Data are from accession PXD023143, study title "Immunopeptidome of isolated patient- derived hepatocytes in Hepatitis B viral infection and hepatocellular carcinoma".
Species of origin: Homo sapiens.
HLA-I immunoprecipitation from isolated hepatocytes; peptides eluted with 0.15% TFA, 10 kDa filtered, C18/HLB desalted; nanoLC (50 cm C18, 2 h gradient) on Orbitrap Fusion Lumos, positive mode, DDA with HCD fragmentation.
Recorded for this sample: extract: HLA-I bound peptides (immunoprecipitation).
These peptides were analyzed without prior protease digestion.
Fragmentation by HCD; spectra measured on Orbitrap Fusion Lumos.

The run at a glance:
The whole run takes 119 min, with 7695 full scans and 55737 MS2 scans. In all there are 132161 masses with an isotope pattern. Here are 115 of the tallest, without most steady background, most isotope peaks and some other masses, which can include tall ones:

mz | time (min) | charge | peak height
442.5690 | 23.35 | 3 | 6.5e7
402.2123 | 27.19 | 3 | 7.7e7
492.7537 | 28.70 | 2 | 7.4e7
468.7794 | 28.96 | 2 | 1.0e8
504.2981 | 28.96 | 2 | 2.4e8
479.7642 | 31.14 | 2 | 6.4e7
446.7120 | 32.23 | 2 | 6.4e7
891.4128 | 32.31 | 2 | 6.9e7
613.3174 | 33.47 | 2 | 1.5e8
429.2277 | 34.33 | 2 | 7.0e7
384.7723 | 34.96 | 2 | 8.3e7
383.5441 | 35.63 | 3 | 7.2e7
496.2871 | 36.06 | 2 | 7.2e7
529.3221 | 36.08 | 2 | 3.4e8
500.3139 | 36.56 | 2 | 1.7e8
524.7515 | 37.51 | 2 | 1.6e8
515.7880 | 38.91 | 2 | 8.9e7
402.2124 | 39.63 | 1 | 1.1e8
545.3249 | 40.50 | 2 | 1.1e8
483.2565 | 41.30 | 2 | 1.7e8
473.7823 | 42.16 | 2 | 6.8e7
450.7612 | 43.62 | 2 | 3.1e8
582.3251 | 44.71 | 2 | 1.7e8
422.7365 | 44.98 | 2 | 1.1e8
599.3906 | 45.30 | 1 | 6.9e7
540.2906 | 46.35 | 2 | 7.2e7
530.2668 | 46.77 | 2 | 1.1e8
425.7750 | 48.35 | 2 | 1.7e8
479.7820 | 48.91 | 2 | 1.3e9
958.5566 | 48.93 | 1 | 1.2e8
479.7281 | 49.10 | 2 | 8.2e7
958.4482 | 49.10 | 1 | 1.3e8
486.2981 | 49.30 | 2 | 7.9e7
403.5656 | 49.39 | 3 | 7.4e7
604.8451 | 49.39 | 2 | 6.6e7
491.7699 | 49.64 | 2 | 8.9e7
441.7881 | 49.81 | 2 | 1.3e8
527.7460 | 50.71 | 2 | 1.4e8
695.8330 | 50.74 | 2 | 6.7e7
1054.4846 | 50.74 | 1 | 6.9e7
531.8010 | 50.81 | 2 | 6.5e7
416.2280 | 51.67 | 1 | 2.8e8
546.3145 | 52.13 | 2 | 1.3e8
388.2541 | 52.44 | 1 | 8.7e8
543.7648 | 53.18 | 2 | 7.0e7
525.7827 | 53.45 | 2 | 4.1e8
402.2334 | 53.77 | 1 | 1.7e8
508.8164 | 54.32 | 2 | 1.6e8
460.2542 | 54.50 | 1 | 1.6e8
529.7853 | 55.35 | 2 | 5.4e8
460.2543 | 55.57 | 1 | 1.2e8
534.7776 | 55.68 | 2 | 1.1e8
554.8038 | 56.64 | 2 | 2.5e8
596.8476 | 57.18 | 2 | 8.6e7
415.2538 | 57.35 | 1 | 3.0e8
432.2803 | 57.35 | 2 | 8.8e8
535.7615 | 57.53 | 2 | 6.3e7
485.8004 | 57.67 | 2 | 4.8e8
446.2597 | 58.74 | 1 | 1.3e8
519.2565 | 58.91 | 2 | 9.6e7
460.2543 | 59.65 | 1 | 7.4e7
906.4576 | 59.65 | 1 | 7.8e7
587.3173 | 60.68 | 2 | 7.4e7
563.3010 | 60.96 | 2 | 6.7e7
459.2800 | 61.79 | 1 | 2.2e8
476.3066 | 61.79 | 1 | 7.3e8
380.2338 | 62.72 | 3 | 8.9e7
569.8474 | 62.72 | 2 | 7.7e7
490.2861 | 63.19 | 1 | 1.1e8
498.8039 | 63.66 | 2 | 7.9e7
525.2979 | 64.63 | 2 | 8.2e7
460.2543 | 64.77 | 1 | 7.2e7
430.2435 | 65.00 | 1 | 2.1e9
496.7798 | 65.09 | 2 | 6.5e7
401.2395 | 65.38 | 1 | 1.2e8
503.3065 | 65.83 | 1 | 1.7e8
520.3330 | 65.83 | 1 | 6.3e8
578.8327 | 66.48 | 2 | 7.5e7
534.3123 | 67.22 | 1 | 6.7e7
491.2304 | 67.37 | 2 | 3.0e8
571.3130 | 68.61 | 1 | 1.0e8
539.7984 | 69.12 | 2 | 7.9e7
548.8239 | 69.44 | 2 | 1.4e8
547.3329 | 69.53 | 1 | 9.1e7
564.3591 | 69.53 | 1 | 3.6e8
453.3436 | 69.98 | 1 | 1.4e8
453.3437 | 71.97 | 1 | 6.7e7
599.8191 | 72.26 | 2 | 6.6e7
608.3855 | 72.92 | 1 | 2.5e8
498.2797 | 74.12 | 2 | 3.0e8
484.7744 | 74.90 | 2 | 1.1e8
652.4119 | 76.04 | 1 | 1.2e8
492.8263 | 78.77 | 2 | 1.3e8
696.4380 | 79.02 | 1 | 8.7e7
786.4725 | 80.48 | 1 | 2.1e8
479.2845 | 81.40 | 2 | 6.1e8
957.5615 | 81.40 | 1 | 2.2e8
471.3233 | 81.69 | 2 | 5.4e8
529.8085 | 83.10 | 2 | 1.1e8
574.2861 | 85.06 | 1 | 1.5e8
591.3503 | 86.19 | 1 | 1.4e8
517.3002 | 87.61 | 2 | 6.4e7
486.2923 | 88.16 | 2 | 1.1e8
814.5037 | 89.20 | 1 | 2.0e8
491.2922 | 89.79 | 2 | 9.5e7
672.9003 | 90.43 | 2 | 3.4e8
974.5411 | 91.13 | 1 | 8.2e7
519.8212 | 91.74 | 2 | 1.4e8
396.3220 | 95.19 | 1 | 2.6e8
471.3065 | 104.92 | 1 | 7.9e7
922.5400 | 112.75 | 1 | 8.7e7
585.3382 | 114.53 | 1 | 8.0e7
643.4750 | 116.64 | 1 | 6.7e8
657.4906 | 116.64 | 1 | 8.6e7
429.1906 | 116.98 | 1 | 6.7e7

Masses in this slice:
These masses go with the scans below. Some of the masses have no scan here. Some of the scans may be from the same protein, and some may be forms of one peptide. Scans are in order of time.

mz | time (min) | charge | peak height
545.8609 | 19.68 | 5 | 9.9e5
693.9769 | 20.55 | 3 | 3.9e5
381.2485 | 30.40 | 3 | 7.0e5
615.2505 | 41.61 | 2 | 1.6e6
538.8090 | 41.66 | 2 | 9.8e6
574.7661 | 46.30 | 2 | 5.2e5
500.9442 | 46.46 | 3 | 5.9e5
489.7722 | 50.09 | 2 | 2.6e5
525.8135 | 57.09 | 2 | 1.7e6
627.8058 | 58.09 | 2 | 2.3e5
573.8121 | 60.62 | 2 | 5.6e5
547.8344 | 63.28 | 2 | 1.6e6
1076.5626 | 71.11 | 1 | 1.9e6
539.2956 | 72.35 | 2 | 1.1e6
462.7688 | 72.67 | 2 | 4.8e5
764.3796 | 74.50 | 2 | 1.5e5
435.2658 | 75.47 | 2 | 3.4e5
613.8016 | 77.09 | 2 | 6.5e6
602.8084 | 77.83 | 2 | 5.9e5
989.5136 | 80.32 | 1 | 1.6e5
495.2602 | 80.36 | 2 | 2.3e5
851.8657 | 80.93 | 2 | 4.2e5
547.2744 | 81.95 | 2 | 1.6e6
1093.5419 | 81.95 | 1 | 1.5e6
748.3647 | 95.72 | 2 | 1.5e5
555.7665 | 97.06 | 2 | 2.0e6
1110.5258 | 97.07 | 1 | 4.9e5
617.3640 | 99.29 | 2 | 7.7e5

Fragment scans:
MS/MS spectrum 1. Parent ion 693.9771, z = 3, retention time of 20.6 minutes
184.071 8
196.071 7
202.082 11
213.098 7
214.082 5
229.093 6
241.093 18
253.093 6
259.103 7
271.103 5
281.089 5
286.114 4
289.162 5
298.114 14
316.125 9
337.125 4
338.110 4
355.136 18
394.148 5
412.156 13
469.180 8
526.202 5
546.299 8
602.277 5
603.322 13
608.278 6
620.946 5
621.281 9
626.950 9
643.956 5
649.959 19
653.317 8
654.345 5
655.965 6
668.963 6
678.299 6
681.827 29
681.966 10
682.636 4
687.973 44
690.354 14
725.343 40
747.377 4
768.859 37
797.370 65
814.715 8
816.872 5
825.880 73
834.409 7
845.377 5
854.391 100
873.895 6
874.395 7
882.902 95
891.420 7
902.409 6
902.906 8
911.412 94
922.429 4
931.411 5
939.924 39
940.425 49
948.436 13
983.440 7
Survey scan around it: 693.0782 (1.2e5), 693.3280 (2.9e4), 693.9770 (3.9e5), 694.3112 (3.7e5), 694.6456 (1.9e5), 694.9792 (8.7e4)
Best match: no confident match

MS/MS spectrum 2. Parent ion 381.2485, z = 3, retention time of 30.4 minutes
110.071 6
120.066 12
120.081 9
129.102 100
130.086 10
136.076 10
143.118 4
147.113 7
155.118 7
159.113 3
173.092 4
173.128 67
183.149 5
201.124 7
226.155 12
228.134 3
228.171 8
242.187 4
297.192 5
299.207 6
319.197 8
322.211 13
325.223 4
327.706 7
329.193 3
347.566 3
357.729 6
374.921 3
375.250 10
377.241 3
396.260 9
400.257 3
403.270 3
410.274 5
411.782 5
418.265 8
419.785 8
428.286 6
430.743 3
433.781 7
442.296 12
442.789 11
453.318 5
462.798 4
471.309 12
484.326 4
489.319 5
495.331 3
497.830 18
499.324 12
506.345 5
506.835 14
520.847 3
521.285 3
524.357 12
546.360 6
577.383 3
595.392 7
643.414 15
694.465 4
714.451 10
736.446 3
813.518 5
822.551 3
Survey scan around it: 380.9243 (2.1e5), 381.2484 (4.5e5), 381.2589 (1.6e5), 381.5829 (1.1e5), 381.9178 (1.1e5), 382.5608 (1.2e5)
Best match: SLKVAPKVKAT (99%)
Protein: Cytochrome b-c1 complex subunit 2, mitochondrial (UQCRC2, P22695)
Explained peaks: 120.066: y1; 319.197: y3; 418.265: y4; 546.360: y5; 643.414: y6; 322.211: y6 2+; 714.451: y7; 357.729: y7 2+; 813.518: y8; 471.309: y9 2+; 201.124: b2; 428.286: b4; 499.324: b5; 173.092: y2-H2O; 400.257: y4-H2O; 462.798: y9-NH3 2+; 410.274: b4-H2O; 403.270: b8-H2O 2+; 173.128: a2; 297.192: int APK; 299.207: int KVA; 325.223: int PKV; 396.260: int KVAP; 453.318: int PKVK; 524.357: int PKVKA

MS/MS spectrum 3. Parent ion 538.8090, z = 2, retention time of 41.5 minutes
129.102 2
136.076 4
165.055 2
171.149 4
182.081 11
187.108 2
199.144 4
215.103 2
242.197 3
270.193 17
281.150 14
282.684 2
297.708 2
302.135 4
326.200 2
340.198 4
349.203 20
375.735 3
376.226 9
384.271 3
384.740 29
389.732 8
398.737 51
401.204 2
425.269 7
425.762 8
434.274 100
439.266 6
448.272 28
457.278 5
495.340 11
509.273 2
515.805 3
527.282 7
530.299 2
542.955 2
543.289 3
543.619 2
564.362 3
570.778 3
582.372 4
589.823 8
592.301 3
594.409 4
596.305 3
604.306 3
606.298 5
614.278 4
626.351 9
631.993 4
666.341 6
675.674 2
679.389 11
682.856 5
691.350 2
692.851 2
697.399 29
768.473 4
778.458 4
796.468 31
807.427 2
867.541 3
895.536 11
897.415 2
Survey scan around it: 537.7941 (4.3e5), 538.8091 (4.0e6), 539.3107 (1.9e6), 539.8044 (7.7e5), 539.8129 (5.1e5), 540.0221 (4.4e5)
Best match: RIPKSDVVY (99%)
Protein: Alpha-1-acid glycoprotein 1 (ORM1, P02763)
Explained peaks: 182.081: y1; 281.150: y2; 807.427: y7; 270.193: b2; 495.340: b4; 582.372: b5; 697.399: b6; 349.203: b6 2+; 796.468: b7; 398.737: b7 2+; 895.536: b8; 448.272: b8 2+; 564.362: b5-H2O; 282.684: b5-H2O 2+; 679.389: b6-H2O; 340.198: b6-H2O 2+; 778.458: b7-H2O; 389.732: b7-H2O 2+; 439.266: b8-H2O 2+; 242.197: a2; 768.473: a7; 867.541: a8; 530.299: precursor-NH3 2+; 171.149: int VV-CO; 187.108: int DV-CO; 199.144: int VV; 215.103: int DV; 302.135: int SDV; 401.204: int SDVV; 527.282: int PKSDV; 626.351: int PKSDVV; 136.076: Y immonium

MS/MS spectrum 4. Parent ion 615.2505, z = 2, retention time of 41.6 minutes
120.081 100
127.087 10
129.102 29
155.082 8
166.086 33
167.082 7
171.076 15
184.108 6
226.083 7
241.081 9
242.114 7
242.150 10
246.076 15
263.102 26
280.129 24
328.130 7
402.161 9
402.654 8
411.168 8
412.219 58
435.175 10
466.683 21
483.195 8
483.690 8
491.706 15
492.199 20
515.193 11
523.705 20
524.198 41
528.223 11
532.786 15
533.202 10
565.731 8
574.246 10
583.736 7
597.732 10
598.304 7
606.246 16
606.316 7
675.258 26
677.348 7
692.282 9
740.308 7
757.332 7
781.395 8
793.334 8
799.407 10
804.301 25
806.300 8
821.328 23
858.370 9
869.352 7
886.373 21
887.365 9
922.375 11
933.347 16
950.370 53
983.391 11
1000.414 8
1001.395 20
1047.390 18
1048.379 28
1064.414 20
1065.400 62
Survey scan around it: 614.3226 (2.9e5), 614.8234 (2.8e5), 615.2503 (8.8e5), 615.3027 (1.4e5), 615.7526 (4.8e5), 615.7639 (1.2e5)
Best match: QMREM(ox)EENF (95%); or QM(ox)REMEENF (5%)
Protein: Vimentin (VIM, P08670)
Explained peaks (top candidate): 166.086: y1; 280.129: y2; 692.282: b5; 821.328: b6; 411.168: b6 2+; 950.370: b7; 1064.414: b8; 263.102: y2-NH3; 528.223: b4-NH3; 675.258: b5-NH3; 757.332: b6-CH4SO; 804.301: b6-NH3; 402.161: b6-H2O 2+; 402.654: b6-NH3 2+; 886.373: b7-CH4SO; 933.347: b7-NH3; 466.683: b7-H2O 2+; 1000.414: b8-CH4SO; 1047.390: b8-NH3; 523.705: b8-H2O 2+; 524.198: b8-NH3 2+; 793.334: a6; 922.375: a7; 606.246: precursor-H2O 2+; 120.081: F immonium

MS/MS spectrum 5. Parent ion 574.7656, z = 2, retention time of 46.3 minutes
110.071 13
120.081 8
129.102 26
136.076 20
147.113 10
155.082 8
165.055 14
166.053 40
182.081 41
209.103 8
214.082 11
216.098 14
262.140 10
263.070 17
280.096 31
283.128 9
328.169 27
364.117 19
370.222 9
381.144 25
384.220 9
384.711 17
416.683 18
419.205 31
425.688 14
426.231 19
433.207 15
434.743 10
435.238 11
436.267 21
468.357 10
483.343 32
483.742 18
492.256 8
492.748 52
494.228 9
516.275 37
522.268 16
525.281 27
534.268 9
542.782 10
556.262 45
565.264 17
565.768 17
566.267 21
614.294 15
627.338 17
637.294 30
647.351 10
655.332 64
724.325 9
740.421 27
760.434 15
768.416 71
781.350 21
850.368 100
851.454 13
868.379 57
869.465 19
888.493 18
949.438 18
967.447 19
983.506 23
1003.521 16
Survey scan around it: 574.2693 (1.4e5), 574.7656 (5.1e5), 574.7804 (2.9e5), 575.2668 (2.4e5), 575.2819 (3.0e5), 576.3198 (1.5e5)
Best match: HAVDVDSGSVY (99%)
Protein: Mitogen-activated protein kinase kinase kinase kinase 4 (MAP4K4, O95819)
Explained peaks: 182.081: y1; 209.103: b2; 522.268: b5; 637.294: b6; 724.325: b7; 781.350: b8; 868.379: b9; 967.447: b10; 494.228: y5-H2O; 850.368: b9-H2O; 425.688: b9-H2O 2+; 949.438: b10-H2O; 110.071: H immonium; 136.076: Y immonium

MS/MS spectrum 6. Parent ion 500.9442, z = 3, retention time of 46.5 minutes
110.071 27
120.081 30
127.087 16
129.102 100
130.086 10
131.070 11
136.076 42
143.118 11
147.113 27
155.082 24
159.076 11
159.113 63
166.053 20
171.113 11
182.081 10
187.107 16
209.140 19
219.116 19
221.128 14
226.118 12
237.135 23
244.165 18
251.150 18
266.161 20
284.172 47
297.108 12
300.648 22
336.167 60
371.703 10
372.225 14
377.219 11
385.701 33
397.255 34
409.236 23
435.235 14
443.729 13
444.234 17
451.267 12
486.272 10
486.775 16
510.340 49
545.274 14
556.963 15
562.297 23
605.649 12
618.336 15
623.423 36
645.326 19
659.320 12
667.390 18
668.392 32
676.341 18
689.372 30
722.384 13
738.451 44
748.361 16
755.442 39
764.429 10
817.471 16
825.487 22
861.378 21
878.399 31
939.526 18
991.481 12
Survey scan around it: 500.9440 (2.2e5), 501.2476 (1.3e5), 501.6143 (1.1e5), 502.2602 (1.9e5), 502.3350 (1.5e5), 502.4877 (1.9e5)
Best match: KTFGQNSDLLIHK (99%)
Protein: Zinc finger protein 600 (ZNF600, Q6ZNG1) (or a close relative)
Explained peaks: 147.113: y1; 284.172: y2; 397.255: y3; 510.340: y4; 623.423: y5; 738.451: y6; 825.487: y7; 939.526: y8; 377.219: b3; 562.297: b5; 676.341: b6; 878.399: b8; 991.481: b9; 129.102: y1-H2O; 130.086: y1-NH3; 266.161: y2-H2O; 545.274: b5-NH3; 659.320: b6-NH3; 861.378: b8-NH3; 110.071: H immonium; 120.081: F immonium

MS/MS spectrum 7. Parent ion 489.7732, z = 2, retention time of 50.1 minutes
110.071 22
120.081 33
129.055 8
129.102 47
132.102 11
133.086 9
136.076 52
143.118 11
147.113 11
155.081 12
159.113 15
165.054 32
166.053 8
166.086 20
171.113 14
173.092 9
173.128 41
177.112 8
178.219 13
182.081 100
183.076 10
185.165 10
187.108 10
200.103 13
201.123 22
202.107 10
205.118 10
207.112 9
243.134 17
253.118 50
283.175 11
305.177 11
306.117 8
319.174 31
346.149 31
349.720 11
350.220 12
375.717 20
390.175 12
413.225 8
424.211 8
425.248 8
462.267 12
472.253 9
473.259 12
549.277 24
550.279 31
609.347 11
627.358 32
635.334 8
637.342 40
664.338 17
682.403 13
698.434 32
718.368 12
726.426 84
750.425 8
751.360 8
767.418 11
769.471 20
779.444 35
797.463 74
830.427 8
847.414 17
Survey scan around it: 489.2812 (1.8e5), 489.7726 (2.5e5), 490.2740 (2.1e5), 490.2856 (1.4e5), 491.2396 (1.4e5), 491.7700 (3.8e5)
Best match: AQGRLTVAY (99%)
Protein: Low-density lipoprotein receptor-related protein 3 (LRP3, O75074)
Explained peaks: 182.081: y1; 253.118: y2; 779.444: y7; 200.103: b2; 413.225: b4; 627.358: b6; 726.426: b7; 797.463: b8; 183.076: b2-NH3; 609.347: b6-H2O; 305.177: b6-H2O 2+; 698.434: a7; 769.471: a8; 136.076: Y immonium

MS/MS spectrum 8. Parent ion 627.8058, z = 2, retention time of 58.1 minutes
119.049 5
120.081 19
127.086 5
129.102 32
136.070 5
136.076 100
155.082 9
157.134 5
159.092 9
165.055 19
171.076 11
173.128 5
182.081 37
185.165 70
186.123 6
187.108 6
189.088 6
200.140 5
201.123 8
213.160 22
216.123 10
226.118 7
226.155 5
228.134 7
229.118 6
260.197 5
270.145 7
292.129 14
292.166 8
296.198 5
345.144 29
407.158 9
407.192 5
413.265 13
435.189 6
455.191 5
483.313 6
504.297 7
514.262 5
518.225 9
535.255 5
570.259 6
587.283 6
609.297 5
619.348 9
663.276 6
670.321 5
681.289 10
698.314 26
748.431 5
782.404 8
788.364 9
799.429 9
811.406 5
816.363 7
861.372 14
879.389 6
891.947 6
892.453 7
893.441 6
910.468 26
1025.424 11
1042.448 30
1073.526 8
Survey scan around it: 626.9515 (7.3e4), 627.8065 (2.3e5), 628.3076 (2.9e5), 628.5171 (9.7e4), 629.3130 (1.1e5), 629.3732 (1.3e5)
Best match: VIYKDYQYY (99%)
Protein: Macrophage mannose receptor 1 (MRC1, P22897)
Explained peaks: 182.081: y1; 345.144: y2; 879.389: y6; 1042.448: y7; 213.160: b2; 619.348: b5; 782.404: b6; 910.468: b7; 1073.526: b8; 455.191: y3-H2O; 861.372: y6-H2O; 1025.424: y7-NH3; 892.453: b7-H2O; 893.441: b7-NH3; 185.165: a2; 292.129: int YQ; 292.166: int YK; 407.158: int DYQ; 407.192: int YKD; 570.259: int YKDY; 136.076: Y immonium

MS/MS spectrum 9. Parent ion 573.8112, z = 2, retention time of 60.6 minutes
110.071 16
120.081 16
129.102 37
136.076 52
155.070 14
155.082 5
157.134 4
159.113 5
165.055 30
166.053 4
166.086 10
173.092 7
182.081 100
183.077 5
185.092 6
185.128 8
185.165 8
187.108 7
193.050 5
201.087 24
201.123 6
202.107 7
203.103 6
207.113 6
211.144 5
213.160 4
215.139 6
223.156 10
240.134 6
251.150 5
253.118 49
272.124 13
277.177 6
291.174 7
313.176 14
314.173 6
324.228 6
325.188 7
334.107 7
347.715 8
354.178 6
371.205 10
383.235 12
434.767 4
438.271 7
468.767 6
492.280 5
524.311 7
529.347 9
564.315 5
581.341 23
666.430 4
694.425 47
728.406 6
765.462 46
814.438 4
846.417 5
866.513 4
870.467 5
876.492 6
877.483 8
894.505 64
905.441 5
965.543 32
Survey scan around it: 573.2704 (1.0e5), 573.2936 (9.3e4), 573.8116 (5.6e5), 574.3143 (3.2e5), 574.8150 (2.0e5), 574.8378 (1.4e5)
Best match: KQNPLLAEAY (99%)
Protein: UDP-N-acetylglucosamine--peptide N-acetylglucosaminyltransferase 110 kDa subunit (OGT, O15294)
Explained peaks: 182.081: y1; 253.118: y2; 371.205: b3; 581.341: b5; 291.174: b5 2+; 694.425: b6; 347.715: b6 2+; 765.462: b7; 383.235: b7 2+; 894.505: b8; 965.543: b9; 240.134: b2-NH3; 354.178: b3-NH3; 564.315: b5-NH3; 876.492: b8-H2O; 877.483: b8-NH3; 666.430: a6; 866.513: a8; 157.134: int LA-CO; 173.092: int AE-CO; 183.077: int AE-H2O; 185.128: int LA; 201.087: int AE; 211.144: int PL; 272.124: int AEA; 314.173: int LAE; 324.228: int PLL; 325.188: int NPL; 438.271: int NPLL; 524.311: int PLLAE; 136.076: Y immonium

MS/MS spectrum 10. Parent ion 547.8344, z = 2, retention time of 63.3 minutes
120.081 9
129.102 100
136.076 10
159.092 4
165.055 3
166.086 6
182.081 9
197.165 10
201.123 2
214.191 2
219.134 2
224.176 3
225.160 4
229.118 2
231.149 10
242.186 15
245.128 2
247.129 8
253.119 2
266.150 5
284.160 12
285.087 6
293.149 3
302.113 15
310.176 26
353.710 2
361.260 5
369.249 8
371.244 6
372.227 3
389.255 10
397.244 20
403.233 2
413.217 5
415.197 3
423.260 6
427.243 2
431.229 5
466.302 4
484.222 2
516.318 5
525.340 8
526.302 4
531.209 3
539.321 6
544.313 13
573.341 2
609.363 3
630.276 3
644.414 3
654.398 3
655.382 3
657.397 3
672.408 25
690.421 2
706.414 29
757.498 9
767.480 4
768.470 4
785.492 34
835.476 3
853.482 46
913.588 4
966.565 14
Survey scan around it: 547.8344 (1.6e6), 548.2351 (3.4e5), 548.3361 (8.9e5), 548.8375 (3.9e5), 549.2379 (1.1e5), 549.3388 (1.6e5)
Best match: KIFPSVIKY (99%)
Protein: E3 ubiquitin-protein ligase UBR1 (UBR1, Q8IWV7)
Explained peaks: 182.081: y1; 310.176: y2; 423.260: y3; 609.363: y5; 706.414: y6; 353.710: y6 2+; 853.482: y7; 427.243: y7 2+; 966.565: y8; 242.186: b2; 389.255: b3; 573.341: b5; 672.408: b6; 785.492: b7; 913.588: b8; 293.149: y2-NH3; 835.476: y7-H2O; 224.176: b2-H2O; 225.160: b2-NH3; 371.244: b3-H2O; 372.227: b3-NH3; 654.398: b6-H2O; 655.382: b6-NH3; 767.480: b7-H2O; 768.470: b7-NH3; 214.191: a2; 361.260: a3; 644.414: a6; 757.498: a7; 539.321: precursor-NH3 2+; 245.128: int FP; 266.150: int PSV-H2O; 284.160: int PSV; 397.244: int PSVI; 431.229: int FPSV; 525.340: int PSVIK; 120.081: F immonium; 136.076: Y immonium

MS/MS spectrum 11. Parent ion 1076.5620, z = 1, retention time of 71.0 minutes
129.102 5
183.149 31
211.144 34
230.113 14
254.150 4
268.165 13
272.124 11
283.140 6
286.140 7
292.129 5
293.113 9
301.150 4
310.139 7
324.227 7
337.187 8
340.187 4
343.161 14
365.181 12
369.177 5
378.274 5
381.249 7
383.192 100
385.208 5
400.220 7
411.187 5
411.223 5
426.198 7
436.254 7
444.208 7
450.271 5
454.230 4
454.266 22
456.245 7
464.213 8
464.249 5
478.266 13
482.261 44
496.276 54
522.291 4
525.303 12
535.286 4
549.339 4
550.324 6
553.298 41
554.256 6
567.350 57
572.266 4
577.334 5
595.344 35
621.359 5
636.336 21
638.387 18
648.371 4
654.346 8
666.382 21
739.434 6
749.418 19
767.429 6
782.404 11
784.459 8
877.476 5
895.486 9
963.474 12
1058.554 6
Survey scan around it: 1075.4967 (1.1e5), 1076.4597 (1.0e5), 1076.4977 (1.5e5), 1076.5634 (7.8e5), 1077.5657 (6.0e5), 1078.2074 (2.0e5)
Best match: LPIGDVATQY (99%)
Protein: T-complex protein 1 subunit eta (CCT7, Q99832)
Explained peaks: 310.139: y2; 411.187: y3; 963.474: y9; 211.144: b2; 324.227: b3; 381.249: b4; 496.276: b5; 595.344: b6; 666.382: b7; 767.429: b8; 895.486: b9; 292.129: y2-H2O; 464.213: y4-H2O; 478.266: b5-H2O; 577.334: b6-H2O; 648.371: b7-H2O; 749.418: b8-H2O; 877.476: b9-H2O; 183.149: a2; 567.350: a6; 638.387: a7; 739.434: a8; 1058.554: precursor-H2O; 268.165: int PIG; 272.124: int GDV; 283.140: int ATQ-H2O; 286.140: int IGD; 301.150: int ATQ; 343.161: int GDVA; 383.192: int PIGD; 385.208: int IGDV; 400.220: int VATQ; 482.261: int PIGDV; 553.298: int PIGDVA

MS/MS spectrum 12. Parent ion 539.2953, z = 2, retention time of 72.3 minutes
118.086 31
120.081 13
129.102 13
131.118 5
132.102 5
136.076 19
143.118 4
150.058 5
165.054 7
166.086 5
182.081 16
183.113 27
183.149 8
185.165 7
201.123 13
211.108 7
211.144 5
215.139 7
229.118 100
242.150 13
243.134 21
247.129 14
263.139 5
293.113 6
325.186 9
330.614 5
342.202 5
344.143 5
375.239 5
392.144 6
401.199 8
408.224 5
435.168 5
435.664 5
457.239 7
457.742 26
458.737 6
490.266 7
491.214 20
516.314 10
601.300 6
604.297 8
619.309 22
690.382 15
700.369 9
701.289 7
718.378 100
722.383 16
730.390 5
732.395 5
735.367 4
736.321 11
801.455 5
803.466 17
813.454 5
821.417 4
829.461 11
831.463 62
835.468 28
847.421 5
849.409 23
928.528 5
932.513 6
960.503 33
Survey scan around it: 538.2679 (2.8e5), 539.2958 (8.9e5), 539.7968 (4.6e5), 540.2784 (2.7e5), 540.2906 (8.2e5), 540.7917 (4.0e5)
Best match: KVFDEVIEV (99%)
Protein: Glycogenin-2 (GYG2, O15488)
Explained peaks: 118.086: y1; 247.129: y2; 375.239: b3; 490.266: b4; 619.309: b5; 718.378: b6; 831.463: b7; 960.503: b8; 229.118: y2-H2O; 342.202: y3-H2O; 211.144: b2-NH3; 601.300: b5-H2O; 700.369: b6-H2O; 813.454: b7-H2O; 690.382: a6; 803.466: a7; 932.513: a8; 215.139: int IE-CO; 243.134: int IE; 344.143: int DEV; 392.144: int FDE; 491.214: int VFDE; 120.081: F immonium

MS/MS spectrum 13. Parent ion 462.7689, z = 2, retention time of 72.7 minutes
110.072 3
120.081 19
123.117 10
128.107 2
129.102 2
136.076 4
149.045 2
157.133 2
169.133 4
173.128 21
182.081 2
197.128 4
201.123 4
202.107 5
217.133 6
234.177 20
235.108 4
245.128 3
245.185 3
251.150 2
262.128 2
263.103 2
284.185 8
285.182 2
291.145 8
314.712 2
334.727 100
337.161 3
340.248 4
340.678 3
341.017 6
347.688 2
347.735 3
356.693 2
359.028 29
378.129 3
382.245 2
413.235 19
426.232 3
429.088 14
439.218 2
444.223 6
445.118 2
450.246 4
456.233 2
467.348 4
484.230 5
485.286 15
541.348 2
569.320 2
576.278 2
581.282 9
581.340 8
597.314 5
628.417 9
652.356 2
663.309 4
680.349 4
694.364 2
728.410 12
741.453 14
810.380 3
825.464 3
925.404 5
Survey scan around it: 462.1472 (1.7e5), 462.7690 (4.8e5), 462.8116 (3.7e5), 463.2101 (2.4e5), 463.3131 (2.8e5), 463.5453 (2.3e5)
Best match: VPFGAAHIL (99%)
Protein: Beta-2 adrenergic receptor (ADRB2, P07550)
Explained peaks: 245.185: y2; 382.245: y3; 581.340: y6; 728.410: y7; 825.464: y8; 413.235: y8 2+; 197.128: b2; 680.349: b7; 340.678: b7 2+; 169.133: a2; 652.356: a7; 110.072: H immonium; 120.081: F immonium
Another precursor seems to contribute: SIFDDFSHYEK/3 at m/z 463.21, with 201.123: b2; 439.218: y3; 576.278: y4; 663.309: y5; 810.380: y6; 925.404: y7

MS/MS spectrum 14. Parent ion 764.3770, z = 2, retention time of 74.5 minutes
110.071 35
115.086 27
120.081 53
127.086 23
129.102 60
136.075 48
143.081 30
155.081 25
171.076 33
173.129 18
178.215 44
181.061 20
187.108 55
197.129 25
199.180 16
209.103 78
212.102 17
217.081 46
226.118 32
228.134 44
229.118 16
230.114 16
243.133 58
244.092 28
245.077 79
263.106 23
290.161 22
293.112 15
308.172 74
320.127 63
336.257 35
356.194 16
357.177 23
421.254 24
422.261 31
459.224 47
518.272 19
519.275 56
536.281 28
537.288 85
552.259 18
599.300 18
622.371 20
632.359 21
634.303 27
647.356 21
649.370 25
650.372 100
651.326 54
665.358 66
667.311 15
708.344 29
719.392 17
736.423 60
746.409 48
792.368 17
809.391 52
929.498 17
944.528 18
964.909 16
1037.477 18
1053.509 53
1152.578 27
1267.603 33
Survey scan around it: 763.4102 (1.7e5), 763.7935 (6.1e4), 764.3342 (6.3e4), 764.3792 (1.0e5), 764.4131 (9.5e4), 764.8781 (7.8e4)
Best match: AASGNLGHTPFVDEL (95%)
Protein: Cytochrome b-c1 complex subunit 2, mitochondrial (UQCRC2, P22695)
Explained peaks: 143.081: b2; 230.114: b3; 708.344: b8; 809.391: b9; 1053.509: b11; 1152.578: b12; 1267.603: b13; 634.303: b13 2+; 243.133: y2-H2O; 212.102: b3-H2O; 792.368: b9-NH3; 115.086: a2; 308.172: int LGH; 459.224: int PFVD; 110.071: H immonium; 120.081: F immonium

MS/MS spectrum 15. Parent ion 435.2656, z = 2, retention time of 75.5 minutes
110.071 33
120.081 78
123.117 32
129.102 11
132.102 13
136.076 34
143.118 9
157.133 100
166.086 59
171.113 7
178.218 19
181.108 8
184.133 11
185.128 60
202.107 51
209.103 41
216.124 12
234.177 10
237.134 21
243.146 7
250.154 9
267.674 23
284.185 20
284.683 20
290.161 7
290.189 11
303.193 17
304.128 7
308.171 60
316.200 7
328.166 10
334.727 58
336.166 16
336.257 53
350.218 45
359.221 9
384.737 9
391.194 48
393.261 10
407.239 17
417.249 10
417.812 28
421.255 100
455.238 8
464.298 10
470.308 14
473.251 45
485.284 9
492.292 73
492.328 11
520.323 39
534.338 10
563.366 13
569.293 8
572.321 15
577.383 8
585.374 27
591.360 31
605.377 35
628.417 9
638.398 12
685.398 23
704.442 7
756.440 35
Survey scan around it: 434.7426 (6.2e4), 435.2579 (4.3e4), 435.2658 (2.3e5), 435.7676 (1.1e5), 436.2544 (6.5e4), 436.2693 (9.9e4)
Best match: LAIVHAVF (99%)
Protein: C-C chemokine receptor type 4 (CCR4, P51679) (or a close relative)
Explained peaks: 166.086: y1; 473.251: y4; 572.321: y5; 685.398: y6; 756.440: y7; 185.128: b2; 534.338: b5; 267.674: b5 2+; 605.377: b6; 303.193: b6 2+; 704.442: b7; 455.238: y4-H2O; 157.133: a2; 577.383: a6; 308.171: int VHA; 350.218: int IVH; 407.239: int VHAV; 421.255: int AIVH; 110.071: H immonium; 120.081: F immonium

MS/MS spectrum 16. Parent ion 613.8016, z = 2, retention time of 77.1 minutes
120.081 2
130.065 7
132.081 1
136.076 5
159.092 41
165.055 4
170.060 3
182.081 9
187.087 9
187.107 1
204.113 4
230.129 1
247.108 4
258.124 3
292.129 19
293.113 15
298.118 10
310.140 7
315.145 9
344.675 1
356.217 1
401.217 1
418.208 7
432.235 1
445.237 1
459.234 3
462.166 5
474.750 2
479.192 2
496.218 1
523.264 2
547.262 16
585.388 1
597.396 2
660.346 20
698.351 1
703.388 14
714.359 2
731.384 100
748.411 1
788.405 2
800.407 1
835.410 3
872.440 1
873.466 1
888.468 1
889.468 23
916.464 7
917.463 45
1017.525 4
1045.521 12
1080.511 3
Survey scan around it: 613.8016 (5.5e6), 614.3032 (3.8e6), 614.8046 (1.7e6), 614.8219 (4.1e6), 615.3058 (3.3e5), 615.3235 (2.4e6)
Best match: RQFDLAWQY (99%)
Protein: DNA polymerase delta subunit 4 (POLD4, Q9HCU8)
Explained peaks: 182.081: y1; 310.140: y2; 496.218: y3; 432.235: b3; 547.262: b4; 660.346: b5; 731.384: b6; 917.463: b7; 459.234: b7 2+; 1045.521: b8; 523.264: b8 2+; 292.129: y2-H2O; 293.113: y2-NH3; 479.192: y3-NH3; 714.359: b6-NH3; 703.388: a6; 889.468: a7; 1017.525: a8; 230.129: int AW-CO; 258.124: int AW; 315.145: int WQ; 120.081: F immonium; 136.076: Y immonium; 159.092: W immonium

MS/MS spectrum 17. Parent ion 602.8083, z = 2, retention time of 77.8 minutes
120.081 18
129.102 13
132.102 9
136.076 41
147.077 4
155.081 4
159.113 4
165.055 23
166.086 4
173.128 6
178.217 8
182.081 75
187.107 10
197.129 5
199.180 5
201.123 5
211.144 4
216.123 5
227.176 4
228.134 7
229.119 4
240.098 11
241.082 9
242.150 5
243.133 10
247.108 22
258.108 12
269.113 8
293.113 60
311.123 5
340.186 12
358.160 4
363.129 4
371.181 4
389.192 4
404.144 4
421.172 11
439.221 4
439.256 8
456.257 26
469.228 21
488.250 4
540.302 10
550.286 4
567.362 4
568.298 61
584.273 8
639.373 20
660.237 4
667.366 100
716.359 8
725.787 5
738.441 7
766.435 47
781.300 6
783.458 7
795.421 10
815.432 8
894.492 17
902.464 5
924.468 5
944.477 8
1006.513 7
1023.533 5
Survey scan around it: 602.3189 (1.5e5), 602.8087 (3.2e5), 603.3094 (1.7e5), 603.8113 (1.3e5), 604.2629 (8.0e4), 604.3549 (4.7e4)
Best match: VPLEEVVQEY (99%)
Protein: E3 ubiquitin-protein ligase TRIM41 (TRIM41, Q8WV44)
Explained peaks: 182.081: y1; 311.123: y2; 197.129: b2; 439.256: b4; 568.298: b5; 667.366: b6; 766.435: b7; 894.492: b8; 1023.533: b9; 293.113: y2-H2O; 421.172: y3-H2O; 550.286: b5-H2O; 1006.513: b9-NH3; 540.302: a5; 639.373: a6; 738.441: a7; 201.123: int EV-CO; 211.144: int PL; 228.134: int VQ; 229.119: int EV; 240.098: int QE-H2O; 243.133: int LE; 258.108: int QE; 340.186: int PLE; 358.160: int EEV; 469.228: int PLEE; 136.076: Y immonium

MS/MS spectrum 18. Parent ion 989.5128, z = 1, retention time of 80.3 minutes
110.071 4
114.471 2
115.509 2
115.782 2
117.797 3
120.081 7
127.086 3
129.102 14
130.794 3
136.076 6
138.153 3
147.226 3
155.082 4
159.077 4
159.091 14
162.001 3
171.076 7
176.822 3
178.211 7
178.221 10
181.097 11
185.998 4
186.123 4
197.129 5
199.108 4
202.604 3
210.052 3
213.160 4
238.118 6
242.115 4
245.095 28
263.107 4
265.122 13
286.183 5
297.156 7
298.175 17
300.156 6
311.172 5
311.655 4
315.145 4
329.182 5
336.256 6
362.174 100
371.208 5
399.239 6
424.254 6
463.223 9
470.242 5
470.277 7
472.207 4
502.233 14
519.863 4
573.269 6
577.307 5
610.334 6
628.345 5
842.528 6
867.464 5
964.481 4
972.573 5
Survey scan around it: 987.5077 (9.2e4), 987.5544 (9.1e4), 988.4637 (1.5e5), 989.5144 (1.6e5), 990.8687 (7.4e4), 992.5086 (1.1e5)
Best match: VLWAGTPM(ox)V (99%)
Protein: UDP-N-acetylglucosamine--peptide N-acetylglucosaminyltransferase 110 kDa subunit (OGT, O15294)
Explained peaks: 265.122: y2; 362.174: y3; 463.223: y4; 213.160: b2; 399.239: b3; 470.277: b4; 628.345: b6; 298.175: y3-CH4SO; 502.233: y5-H2O; 573.269: y6-H2O; 610.334: b6-H2O; 159.077: int GT; 181.097: int TP-H2O; 199.108: int TP; 245.095: int PM(ox); 315.145: int WAG; 371.208: int LWA; 159.091: W immonium

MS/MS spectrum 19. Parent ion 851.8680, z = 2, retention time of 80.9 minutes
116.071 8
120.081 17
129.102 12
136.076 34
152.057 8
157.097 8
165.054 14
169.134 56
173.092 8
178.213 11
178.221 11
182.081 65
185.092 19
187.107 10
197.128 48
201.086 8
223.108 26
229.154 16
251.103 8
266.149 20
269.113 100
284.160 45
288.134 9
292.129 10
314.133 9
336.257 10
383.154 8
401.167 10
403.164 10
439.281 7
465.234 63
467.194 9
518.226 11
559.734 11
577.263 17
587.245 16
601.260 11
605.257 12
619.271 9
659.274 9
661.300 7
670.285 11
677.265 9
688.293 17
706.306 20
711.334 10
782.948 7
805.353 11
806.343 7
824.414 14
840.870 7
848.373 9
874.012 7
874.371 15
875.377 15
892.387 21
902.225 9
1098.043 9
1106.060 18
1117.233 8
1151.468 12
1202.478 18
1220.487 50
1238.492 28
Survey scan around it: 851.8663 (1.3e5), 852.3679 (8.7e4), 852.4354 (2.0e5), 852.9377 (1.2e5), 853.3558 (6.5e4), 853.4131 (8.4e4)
Best match: SPSEGFTWSDGSPVSY (99%)
Protein: Macrophage mannose receptor 1 (MRC1, P22897)
Explained peaks: 182.081: y1; 269.113: y2; 465.234: y4; 185.092: b2; 401.167: b4; 605.257: b6; 706.306: b7; 892.387: b8; 1151.468: b11; 1238.492: b12; 251.103: y2-H2O; 383.154: b4-H2O; 587.245: b6-H2O; 688.293: b7-H2O; 874.371: b8-H2O; 1220.487: b12-H2O; 157.097: a2; 577.263: a6; 169.134: int PV-CO; 187.107: int VS; 197.128: int PV; 266.149: int SPV-H2O; 284.160: int SPV; 288.134: int TW; 314.133: int PSE; 518.226: int PSEGF; 619.271: int PSEGFT; 120.081: F immonium; 136.076: Y immonium; 875.377: b8-H2O isotope

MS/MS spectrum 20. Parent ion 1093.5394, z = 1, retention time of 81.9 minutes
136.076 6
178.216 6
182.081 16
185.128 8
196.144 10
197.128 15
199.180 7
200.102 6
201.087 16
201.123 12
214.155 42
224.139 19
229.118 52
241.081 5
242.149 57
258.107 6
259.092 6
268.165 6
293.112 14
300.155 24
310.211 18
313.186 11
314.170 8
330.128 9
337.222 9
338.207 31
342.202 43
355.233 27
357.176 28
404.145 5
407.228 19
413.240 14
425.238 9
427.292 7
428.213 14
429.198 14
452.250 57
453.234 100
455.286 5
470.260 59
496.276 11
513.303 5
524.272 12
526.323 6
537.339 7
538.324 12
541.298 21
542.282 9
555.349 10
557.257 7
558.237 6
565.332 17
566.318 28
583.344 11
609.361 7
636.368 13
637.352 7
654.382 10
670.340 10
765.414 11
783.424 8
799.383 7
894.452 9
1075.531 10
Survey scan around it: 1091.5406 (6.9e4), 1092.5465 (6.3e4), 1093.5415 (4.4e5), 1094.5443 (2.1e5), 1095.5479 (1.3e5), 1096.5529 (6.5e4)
Best match: QLIDLAEEY (99%)
Protein: Phosphatidylinositol-3,5-bisphosphate 3-phosphatase MTMR6 (MTMR6, Q9Y217)
Explained peaks: 182.081: y1; 242.149: b2; 355.233: b3; 470.260: b4; 583.344: b5; 654.382: b6; 783.424: b7; 293.112: y2-H2O; 452.250: b4-H2O; 453.234: b4-NH3; 565.332: b5-H2O; 566.318: b5-NH3; 636.368: b6-H2O; 637.352: b6-NH3; 765.414: b7-H2O; 894.452: b8-H2O; 214.155: a2; 555.349: a5; 1075.531: precursor-H2O; 185.128: int LA; 201.087: int AE; 201.123: int ID-CO; 229.118: int ID; 241.081: int EE-H2O; 259.092: int EE; 300.155: int DLA; 314.170: int LAE; 330.128: int AEE; 342.202: int LID; 413.240: int IDLA; 429.198: int DLAE; 455.286: int LIDL; 136.076: Y immonium

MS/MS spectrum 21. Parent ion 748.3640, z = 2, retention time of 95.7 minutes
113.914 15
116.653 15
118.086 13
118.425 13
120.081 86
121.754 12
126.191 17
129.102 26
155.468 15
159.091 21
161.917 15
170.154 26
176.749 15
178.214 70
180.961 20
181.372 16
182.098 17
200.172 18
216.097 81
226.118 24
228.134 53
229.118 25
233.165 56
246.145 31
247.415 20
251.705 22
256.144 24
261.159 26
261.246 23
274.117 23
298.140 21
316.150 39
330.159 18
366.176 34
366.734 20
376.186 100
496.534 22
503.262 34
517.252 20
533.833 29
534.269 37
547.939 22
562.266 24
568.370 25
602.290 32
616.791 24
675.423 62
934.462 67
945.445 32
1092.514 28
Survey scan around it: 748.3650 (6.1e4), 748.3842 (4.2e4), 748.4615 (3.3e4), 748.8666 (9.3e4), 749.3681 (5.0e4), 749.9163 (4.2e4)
Best match: FLDWPQGTFASQV (99%)
Protein: Electron transfer flavoprotein subunit beta (ETFB, P38117)
Explained peaks: 118.086: y1; 246.145: y2; 934.462: y9; 261.159: b2; 376.186: b3; 562.266: b4; 945.445: b8; 1092.514: b9; 228.134: y2-H2O; 229.118: y2-NH3; 316.150: y3-NH3; 233.165: a2; 534.269: a4; 602.290: int PQGTFA; 120.081: F immonium; 159.091: W immonium

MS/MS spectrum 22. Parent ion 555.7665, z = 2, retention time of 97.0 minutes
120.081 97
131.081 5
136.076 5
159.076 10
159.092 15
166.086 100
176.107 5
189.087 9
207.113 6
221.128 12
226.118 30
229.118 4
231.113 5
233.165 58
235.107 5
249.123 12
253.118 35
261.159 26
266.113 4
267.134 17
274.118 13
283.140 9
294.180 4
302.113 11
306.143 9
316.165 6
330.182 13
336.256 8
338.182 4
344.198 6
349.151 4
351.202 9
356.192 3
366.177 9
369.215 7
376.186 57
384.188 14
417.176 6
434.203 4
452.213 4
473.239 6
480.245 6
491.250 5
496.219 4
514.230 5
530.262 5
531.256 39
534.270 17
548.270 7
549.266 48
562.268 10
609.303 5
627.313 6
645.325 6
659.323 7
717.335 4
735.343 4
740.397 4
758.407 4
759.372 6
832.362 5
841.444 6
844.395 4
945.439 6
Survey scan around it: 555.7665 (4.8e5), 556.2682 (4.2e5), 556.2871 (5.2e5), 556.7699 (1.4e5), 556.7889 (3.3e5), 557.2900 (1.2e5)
Against scan 21, this peptide measures about 385.20 Da lighter. The peaks in common include scan 21's b2, b3, b4 and b8. Moved by the same mass: that scan's y9 to 549.266 (y5 here).
Best match: FLDWPQGTF (99%)
Protein: Electron transfer flavoprotein subunit beta (ETFB, P38117)
Explained peaks: 166.086: y1; 267.134: y2; 452.213: y4; 549.266: y5; 735.343: y6; 261.159: b2; 376.186: b3; 562.268: b4; 659.323: b5; 844.395: b7; 945.439: b8; 249.123: y2-H2O; 306.143: y3-H2O; 434.203: y4-H2O; 531.256: y5-H2O; 717.335: y6-H2O; 832.362: y7-H2O; 233.165: a2; 534.270: a4; 131.081: int GT-CO; 159.076: int GT; 226.118: int PQ; 229.118: int LD; 274.118: int DW-CO; 283.140: int PQG; 302.113: int DW; 384.188: int PQGT; 120.081: F immonium; 159.092: W immonium

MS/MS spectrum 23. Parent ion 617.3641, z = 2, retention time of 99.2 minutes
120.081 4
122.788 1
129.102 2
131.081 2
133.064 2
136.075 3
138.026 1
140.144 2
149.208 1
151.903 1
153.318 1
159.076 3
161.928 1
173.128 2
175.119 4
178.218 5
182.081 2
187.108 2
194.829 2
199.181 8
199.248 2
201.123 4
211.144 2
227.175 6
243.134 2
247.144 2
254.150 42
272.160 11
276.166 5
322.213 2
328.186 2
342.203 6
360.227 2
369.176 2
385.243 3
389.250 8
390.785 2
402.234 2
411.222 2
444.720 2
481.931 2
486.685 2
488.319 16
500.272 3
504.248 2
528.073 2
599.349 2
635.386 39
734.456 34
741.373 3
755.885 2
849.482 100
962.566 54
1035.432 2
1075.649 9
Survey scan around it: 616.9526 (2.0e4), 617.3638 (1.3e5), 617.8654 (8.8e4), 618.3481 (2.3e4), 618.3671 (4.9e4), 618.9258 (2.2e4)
Best match: ASLLDVFVLTR (99%)
Protein: SUN domain-containing protein 2 (SUN2, Q9UH99)
Explained peaks: 175.119: y1; 276.166: y2; 389.250: y3; 488.319: y4; 635.386: y5; 734.456: y6; 849.482: y7; 962.566: y8; 1075.649: y9; 159.076: b2; 272.160: b3; 385.243: b4; 500.272: b5; 254.150: b3-H2O; 131.081: a2; 173.128: int SL-CO; 199.181: int LL-CO; 201.123: int SL; 227.175: int LL; 247.144: int VF; 328.186: int LDV; 342.203: int LLD; 360.227: int FVL; 120.081: F immonium

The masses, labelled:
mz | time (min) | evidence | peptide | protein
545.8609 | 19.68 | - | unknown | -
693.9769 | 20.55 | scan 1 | unknown | -
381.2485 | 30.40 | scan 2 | SLKVAPKVKAT | UQCRC2
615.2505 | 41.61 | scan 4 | QMREM(ox)EENF (site uncertain) | VIM
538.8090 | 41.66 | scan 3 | RIPKSDVVY | ORM1
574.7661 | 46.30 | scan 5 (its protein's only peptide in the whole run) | HAVDVDSGSVY | MAP4K4 (rests on one peptide)
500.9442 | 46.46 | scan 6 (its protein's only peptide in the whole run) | KTFGQNSDLLIHK | ZNF600 (or a close relative) (rests on one peptide)
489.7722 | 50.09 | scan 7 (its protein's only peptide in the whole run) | AQGRLTVAY | LRP3 (rests on one peptide)
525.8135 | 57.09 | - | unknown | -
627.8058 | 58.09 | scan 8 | VIYKDYQYY | MRC1
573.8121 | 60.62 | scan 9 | KQNPLLAEAY | OGT
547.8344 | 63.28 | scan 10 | KIFPSVIKY | UBR1
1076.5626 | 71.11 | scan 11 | LPIGDVATQY | CCT7
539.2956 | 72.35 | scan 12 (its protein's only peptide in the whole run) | KVFDEVIEV | GYG2 (rests on one peptide)
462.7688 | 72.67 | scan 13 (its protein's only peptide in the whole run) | VPFGAAHIL | ADRB2 (rests on one peptide)
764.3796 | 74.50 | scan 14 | AASGNLGHTPFVDEL | UQCRC2
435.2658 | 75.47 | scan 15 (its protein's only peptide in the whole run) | LAIVHAVF | CCR4 (or a close relative) (rests on one peptide)
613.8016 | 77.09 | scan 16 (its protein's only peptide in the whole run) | RQFDLAWQY | POLD4 (rests on one peptide)
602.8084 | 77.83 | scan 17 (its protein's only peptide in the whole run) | VPLEEVVQEY | TRIM41 (rests on one peptide)
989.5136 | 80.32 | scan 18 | VLWAGTPM(ox)V | OGT
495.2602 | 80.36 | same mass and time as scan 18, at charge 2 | VLWAGTPM(ox)V | OGT
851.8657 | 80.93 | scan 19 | SPSEGFTWSDGSPVSY | MRC1
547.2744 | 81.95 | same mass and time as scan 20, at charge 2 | QLIDLAEEY | MTMR6
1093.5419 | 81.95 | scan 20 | QLIDLAEEY | MTMR6
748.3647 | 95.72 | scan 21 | FLDWPQGTFASQV | ETFB
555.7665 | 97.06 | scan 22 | FLDWPQGTF | ETFB
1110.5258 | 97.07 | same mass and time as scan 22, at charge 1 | FLDWPQGTF | ETFB
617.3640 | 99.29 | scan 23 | ASLLDVFVLTR | SUN2

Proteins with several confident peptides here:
- Scans 2 and 14: 2 peptides of Cytochrome b-c1 complex subunit 2, mitochondrial (UQCRC2, P22695). These scans cover residues 15-25 and 439-453 of its 453 residues.
- Scans 8 and 19: 2 peptides of Macrophage mannose receptor 1 (MRC1, P22897). These scans cover residues 721-736 and 805-813 of its 1456 residues.
- Scans 9 and 18: 2 peptides of UDP-N-acetylglucosamine--peptide N-acetylglucosaminyltransferase 110 kDa subunit (OGT, O15294). These scans cover residues 83-92 and 936-944 of its 1046 residues.
- Scans 21 and 22: 2 peptides of Electron transfer flavoprotein subunit beta (ETFB, P38117). These scans cover residues 141-153 of its 255 residues.